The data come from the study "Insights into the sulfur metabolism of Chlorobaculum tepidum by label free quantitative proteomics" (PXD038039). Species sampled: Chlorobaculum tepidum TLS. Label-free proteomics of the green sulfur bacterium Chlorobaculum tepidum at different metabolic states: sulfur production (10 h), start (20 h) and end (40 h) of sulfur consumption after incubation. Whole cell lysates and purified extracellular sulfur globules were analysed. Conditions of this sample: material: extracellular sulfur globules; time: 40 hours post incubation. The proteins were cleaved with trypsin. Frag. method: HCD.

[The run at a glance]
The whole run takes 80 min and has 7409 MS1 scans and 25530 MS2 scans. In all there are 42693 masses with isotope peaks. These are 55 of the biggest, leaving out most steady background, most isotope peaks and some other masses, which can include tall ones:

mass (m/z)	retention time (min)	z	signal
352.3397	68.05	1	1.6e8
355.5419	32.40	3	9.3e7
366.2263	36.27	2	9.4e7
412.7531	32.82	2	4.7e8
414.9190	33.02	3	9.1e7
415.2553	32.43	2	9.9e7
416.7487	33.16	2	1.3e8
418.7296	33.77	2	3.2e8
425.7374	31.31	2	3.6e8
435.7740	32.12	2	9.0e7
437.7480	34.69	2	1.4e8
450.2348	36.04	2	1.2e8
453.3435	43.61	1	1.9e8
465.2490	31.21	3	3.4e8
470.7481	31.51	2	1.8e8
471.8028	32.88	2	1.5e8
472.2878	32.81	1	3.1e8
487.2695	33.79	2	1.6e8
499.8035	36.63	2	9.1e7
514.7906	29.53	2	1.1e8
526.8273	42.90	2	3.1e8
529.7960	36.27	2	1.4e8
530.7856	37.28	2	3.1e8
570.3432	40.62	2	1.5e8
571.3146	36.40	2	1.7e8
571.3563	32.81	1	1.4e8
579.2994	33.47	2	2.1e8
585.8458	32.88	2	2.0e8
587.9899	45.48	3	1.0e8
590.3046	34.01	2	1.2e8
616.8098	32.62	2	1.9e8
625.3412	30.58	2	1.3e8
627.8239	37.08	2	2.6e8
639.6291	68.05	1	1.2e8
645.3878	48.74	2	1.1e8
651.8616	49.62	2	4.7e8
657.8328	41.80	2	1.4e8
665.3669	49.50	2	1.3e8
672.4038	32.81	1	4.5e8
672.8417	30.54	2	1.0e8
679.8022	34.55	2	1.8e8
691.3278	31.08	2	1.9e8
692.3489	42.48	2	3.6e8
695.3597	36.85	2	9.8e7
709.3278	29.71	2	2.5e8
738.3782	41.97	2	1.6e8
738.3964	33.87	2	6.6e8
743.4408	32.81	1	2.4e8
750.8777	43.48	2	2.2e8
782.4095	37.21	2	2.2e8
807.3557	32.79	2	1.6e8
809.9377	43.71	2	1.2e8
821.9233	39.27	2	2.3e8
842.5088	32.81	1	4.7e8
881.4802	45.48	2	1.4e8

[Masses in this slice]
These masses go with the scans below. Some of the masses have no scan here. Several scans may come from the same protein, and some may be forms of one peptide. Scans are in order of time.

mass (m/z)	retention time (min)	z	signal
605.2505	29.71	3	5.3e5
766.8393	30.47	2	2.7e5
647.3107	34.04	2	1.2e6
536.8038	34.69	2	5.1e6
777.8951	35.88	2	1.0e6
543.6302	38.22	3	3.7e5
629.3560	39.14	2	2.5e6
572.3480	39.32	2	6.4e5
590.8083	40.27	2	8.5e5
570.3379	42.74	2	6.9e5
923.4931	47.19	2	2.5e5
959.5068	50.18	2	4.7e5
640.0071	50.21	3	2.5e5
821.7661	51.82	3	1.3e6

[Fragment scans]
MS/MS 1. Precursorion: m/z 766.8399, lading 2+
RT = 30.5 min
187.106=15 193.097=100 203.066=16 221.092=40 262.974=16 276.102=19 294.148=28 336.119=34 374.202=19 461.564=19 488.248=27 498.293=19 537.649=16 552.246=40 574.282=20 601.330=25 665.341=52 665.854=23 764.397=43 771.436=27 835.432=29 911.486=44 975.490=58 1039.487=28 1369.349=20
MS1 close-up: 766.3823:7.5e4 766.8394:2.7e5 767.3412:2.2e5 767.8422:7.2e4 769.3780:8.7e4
Fragment ions:
294.148: y2
552.246: y5
764.397: y7
835.432: y8
1039.487: y10
221.092: b2
336.119: b3
374.202: y4-CH4SO
488.248: y5-CH4SO
601.330: y6-CH4SO
771.436: y8-CH4SO
975.490: y10-CH4SO
193.097: a2
203.066: internal DS
276.102: internal AGM[Oxidation]
Peptide: GYDSAGM[Oxidation]AVLNGSM[Oxidation]K - 0.99

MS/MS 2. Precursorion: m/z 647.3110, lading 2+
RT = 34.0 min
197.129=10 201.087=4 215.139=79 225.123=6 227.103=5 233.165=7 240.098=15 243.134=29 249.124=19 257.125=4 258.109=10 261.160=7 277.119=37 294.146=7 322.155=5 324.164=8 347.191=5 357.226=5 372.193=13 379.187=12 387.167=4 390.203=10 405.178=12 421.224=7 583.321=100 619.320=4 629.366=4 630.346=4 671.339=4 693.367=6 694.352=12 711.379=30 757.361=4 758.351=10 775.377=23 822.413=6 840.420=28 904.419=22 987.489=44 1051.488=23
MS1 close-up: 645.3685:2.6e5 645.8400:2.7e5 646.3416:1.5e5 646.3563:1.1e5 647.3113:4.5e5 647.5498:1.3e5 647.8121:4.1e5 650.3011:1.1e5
Fragment ions:
322.155: y2
421.224: y3
324.164: y5^2
775.377: y6
904.419: y7
1051.488: y8
243.134: b2
390.203: b3
357.226: y3-CH4SO
583.321: y5-CH4SO
711.379: y6-CH4SO
757.361: y6-H2O
758.351: y6-NH3
379.187: y6-H2O^2
840.420: y7-CH4SO
987.489: y8-CH4SO
225.123: b2-H2O
372.193: b3-H2O
215.139: a2
387.167: internal FEQ-H2O
405.178: internal FEQ
Peptide: EIFEQPEVM[Oxidation]R - 0.99

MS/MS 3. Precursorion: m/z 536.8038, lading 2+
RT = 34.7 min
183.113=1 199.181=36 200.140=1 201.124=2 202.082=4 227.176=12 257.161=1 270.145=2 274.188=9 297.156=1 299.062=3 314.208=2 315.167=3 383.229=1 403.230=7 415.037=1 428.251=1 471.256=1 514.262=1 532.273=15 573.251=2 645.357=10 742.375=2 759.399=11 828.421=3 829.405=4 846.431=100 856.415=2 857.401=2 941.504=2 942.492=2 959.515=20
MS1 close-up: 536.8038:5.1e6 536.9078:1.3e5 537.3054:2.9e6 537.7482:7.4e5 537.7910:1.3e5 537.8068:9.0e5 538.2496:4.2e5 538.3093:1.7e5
Fragment ions:
274.188: y2
403.230: y3
532.273: y4
645.357: y5
759.399: y6
846.431: y7
959.515: y8
227.176: b2
314.208: b3
428.251: b4
257.161: y2-NH3
514.262: y4-H2O
742.375: y6-NH3
828.421: y7-H2O
829.405: y7-NH3
941.504: y8-H2O
942.492: y8-NH3
471.256: y8-H2O^2
199.181: a2
183.113: internal LS-H2O
201.124: internal LS
202.082: internal SN
297.156: internal LSN-H2O
315.167: internal LSN
Peptide: ILSNIEEVR - 0.99

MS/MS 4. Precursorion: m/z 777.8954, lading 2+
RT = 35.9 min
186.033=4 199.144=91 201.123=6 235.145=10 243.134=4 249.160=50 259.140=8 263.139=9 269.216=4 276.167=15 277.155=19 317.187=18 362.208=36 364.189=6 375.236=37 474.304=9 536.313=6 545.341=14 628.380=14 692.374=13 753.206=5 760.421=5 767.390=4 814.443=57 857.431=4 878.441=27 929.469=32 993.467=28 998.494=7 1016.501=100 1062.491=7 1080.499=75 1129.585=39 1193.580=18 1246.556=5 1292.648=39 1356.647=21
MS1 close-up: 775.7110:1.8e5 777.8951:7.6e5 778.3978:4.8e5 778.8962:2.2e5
Fragment ions:
276.167: y2
375.236: y3
474.304: y4
545.341: y5
692.374: y6
878.441: y8
993.467: y9
1080.499: y10
1193.580: y11
1356.647: y12
199.144: b2
362.208: b3
259.140: y2-NH3
628.380: y6-CH4SO
814.443: y8-CH4SO
929.469: y9-CH4SO
1016.501: y10-CH4SO
1062.491: y10-H2O
1129.585: y11-CH4SO
1292.648: y12-CH4SO
201.123: internal LS
235.145: internal VY-CO
249.160: internal YL-CO
263.139: internal VY
277.155: internal YL
364.189: internal YLS
Peptide: VVYLSDGEM[Oxidation]AVVTR - 0.99

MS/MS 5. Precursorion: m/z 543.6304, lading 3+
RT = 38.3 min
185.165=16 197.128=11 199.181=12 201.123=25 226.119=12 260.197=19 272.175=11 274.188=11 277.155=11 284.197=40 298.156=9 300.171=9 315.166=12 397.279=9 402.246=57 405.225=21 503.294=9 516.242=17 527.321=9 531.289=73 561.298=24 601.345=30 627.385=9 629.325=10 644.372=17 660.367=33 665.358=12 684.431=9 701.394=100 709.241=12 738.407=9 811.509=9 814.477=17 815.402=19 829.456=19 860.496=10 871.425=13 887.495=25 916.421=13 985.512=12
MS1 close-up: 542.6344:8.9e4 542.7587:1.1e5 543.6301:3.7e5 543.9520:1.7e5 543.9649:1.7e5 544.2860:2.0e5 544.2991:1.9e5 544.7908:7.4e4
Fragment ions:
274.188: y2
402.246: y4
531.289: y5
644.372: y6
701.394: y7
814.477: y8
665.358: y13^2
300.171: b2
815.402: b7
985.512: b9
272.175: a2
284.197: internal LGL
Peptide: IWKNDSALGLEGAVR - 0.99
Probably mixed in: TRFPVIDLM[Oxidation]EHQK/3 at m/z 543.95, with b3 405.225, b5 601.345, b7 829.456, y7 916.421

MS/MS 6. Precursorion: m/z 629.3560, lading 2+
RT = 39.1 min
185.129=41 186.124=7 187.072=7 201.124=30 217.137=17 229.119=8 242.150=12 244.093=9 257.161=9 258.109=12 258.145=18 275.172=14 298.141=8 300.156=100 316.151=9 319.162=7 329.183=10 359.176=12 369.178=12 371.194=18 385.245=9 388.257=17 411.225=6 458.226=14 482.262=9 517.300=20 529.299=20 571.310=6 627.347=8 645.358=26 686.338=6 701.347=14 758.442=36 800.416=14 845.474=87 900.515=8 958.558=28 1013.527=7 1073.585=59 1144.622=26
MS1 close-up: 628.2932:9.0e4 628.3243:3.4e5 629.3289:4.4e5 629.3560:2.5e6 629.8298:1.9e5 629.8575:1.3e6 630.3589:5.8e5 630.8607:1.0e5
Fragment ions:
275.172: y2
388.257: y3
517.300: y4
645.358: y5
758.442: y6
845.474: y7
958.558: y8
1073.585: y9
1144.622: y10
185.129: b2
300.156: b3
257.161: y2-H2O
258.145: y2-NH3
627.347: y5-H2O
482.262: b5-H2O
187.072: internal AD
201.124: internal LS
229.119: internal DL
242.150: internal IQ
258.109: internal QE
298.141: internal DLS-H2O
316.151: internal DLS
329.183: internal SIQ
371.194: internal IQE
458.226: internal SIQE
Peptide: LADLSIQELQK - 0.99

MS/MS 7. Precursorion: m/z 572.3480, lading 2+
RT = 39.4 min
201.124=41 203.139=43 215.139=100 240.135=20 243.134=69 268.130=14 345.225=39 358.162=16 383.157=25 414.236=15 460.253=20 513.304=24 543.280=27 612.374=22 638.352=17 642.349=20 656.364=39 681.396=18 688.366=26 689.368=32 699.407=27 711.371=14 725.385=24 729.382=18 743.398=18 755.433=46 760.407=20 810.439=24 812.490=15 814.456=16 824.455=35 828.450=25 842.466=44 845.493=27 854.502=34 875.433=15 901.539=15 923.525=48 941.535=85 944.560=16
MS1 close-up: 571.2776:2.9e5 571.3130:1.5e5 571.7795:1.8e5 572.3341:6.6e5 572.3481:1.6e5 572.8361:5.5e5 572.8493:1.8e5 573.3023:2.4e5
Fragment ions:
845.493: y7
944.560: y8
681.396: y6-NH3
828.450: y7-NH3
414.236: y7-H2O^2
Peptide: KAVFLAIPER - 0.60
Probably mixed in: IEDGKIVVSIA/2 at m/z 572.33, with y2 203.139, b2 243.134, b3 358.162, b5 543.280, b6 656.364, b7 755.433, b8 854.502, y9 901.539, b9 941.535

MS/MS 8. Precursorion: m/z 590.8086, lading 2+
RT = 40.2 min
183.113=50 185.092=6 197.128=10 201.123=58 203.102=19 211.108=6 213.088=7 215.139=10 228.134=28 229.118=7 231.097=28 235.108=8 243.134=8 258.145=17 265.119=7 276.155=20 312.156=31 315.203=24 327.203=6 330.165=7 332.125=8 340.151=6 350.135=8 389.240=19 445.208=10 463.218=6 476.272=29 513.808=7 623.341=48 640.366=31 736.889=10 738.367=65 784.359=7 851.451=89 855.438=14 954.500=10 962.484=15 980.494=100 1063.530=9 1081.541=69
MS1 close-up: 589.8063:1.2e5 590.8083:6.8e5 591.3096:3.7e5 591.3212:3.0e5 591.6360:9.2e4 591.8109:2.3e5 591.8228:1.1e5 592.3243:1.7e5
Fragment ions:
276.155: y2
389.240: y3
476.272: y4
623.341: y5
738.367: y6
851.451: y7
980.494: y8
1081.541: y9
201.123: b2
330.165: b3
258.145: y2-H2O
962.484: y8-H2O
1063.530: y9-H2O
183.113: b2-H2O
312.156: b3-H2O
203.102: internal TE-CO
213.088: internal TE-H2O
215.139: internal EL-CO
229.118: internal LD
231.097: internal TE
235.108: internal FS
243.134: internal EL
332.125: internal DFS-H2O
350.135: internal DFS
463.218: internal LDFS
Peptide: VTELDFSLEK - 0.99

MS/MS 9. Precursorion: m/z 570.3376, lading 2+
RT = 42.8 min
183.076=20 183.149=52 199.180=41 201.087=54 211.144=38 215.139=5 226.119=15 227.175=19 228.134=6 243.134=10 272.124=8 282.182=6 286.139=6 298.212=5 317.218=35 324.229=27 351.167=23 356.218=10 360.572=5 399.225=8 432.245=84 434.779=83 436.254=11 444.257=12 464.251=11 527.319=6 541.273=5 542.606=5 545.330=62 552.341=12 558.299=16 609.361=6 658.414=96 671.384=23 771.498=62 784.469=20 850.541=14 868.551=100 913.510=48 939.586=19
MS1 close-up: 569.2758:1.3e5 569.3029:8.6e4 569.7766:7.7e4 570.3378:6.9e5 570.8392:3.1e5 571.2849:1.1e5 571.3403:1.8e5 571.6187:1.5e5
Fragment ions:
317.218: y3
432.245: y4
545.330: y5
658.414: y6
771.498: y7
868.551: y8
434.779: y8^2
939.586: y9
201.087: b2
272.124: b3
183.076: b2-H2O
351.167: b4-H2O
464.251: b5-H2O
183.149: internal PL-CO
199.180: internal LL-CO
211.144: internal PL
227.175: internal LL
282.182: internal APL
286.139: internal LN[Deamidated]G
324.229: internal PLL
399.225: internal LLN[Deamidated]G
552.341: internal PLLLN[Deamidated]
609.361: internal PLLLN[Deamidated]G
Peptide: EAAPLLLN[Deamidated]GLK - 0.99

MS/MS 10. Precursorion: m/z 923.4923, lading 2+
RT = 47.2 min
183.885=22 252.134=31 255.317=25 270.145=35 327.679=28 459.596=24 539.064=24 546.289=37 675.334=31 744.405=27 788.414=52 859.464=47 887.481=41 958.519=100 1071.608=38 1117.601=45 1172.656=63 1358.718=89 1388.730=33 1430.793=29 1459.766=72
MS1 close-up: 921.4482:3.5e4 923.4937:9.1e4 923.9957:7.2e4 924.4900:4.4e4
Fragment ions:
546.289: y4
675.334: y5
788.414: y6
887.481: y7
958.519: y8
1071.608: y9
1172.656: y10
1358.718: y12
1459.766: y13
270.145: b3-H2O
Peptide: LSSVTGETLAVLELEER - 0.99

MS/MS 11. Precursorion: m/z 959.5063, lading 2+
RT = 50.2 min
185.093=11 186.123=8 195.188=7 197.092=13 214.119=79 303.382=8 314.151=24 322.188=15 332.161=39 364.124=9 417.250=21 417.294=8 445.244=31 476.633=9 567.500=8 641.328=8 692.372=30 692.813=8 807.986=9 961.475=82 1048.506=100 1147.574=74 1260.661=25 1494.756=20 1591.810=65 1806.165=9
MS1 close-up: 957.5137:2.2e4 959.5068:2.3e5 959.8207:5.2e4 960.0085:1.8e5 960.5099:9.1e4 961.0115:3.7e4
Fragment ions:
322.188: y2
692.372: y5
961.475: y8
1048.506: y9
1147.574: y10
1260.661: y11
1494.756: y13
1591.810: y14
214.119: b2
197.092: b2-NH3
641.328: b6-NH3
186.123: a2
185.093: internal PS
314.151: internal PSF-H2O
332.161: internal PSF
445.244: internal IPSF
Peptide: VNIPSFLVSPGDQIEFR - 0.99

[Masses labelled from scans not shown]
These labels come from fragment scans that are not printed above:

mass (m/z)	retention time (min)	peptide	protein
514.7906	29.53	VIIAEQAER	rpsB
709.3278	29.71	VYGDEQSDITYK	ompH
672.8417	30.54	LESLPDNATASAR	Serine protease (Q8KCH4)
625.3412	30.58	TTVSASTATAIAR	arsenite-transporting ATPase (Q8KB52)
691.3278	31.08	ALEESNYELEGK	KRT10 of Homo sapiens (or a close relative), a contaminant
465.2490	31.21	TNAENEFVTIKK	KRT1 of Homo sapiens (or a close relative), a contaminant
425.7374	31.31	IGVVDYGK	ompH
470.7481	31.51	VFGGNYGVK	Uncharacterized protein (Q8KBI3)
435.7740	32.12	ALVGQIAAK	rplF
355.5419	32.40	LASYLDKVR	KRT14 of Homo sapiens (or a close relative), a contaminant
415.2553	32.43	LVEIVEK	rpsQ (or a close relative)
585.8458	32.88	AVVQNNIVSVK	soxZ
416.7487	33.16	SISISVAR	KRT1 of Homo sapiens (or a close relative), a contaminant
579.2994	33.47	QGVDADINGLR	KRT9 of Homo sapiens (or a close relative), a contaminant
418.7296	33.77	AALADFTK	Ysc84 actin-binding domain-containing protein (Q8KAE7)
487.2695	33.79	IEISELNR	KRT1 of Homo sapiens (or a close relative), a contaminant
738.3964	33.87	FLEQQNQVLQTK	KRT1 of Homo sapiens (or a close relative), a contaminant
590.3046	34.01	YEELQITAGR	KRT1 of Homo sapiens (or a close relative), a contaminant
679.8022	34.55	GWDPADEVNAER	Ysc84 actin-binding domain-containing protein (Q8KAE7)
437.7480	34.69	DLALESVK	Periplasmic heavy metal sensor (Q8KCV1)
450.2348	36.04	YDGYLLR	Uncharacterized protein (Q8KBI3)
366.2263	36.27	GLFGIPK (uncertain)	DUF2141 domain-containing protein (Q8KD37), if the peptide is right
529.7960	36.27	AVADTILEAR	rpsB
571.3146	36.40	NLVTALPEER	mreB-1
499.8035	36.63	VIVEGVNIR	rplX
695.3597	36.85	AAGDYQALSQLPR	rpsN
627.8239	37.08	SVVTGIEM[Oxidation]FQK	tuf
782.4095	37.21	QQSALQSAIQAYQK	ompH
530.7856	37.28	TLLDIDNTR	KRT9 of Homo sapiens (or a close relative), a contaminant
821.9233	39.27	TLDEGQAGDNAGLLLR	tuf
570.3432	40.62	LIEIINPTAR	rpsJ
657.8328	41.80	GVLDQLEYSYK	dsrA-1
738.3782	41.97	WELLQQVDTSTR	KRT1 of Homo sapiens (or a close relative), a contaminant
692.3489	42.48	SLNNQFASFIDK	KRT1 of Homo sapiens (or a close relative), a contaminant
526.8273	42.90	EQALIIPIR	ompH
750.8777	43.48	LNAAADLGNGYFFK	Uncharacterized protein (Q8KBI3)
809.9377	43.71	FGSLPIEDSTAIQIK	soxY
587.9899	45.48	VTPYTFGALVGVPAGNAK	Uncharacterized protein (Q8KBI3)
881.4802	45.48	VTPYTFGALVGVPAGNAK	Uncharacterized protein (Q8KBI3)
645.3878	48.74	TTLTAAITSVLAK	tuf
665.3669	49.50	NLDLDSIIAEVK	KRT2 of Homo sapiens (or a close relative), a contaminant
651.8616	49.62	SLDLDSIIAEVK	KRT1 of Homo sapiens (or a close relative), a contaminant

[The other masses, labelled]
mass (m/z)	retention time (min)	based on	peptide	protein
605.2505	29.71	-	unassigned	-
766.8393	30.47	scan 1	GYDSAGM[Oxidation]AVLNGSM[Oxidation]K	glmS
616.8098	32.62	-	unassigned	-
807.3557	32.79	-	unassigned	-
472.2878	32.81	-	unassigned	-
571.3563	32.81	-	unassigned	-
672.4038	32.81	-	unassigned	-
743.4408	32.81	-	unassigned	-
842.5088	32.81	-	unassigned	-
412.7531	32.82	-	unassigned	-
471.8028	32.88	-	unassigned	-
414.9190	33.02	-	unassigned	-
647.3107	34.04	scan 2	EIFEQPEVM[Oxidation]R	glmS
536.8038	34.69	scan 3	ILSNIEEVR	glmS
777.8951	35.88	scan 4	VVYLSDGEM[Oxidation]AVVTR	glmS
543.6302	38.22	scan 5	IWKNDSALGLEGAVR	glmS
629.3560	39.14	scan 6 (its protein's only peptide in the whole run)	LADLSIQELQK	CT0611 (rests on one peptide)
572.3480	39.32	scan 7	KAVFLAIPER (uncertain)	rpsD, if the peptide is right
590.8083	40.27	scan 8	VTELDFSLEK	glmS
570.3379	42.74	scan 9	EAAPLLLN[Deamidated]GLK	glmS
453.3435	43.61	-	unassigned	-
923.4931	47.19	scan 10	LSSVTGETLAVLELEER	Uncharacterized protein (Q8KB65)
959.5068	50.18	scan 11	VNIPSFLVSPGDQIEFR	rpsD
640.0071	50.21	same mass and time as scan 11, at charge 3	VNIPSFLVSPGDQIEFR	rpsD
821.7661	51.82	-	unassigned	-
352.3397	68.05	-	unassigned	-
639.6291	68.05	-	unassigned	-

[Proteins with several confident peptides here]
- Scans 1, 2, 3, 4, 5, 8 and 9: 7 peptides of Glutamine--fructose-6-phosphate aminotransferase [isomerizing] (glmS, Q8KG38). These scans cover residues 12-22, 28-42, 138-152, 209-222, 239-248, 261-270 and 535-543 of its 614 residues.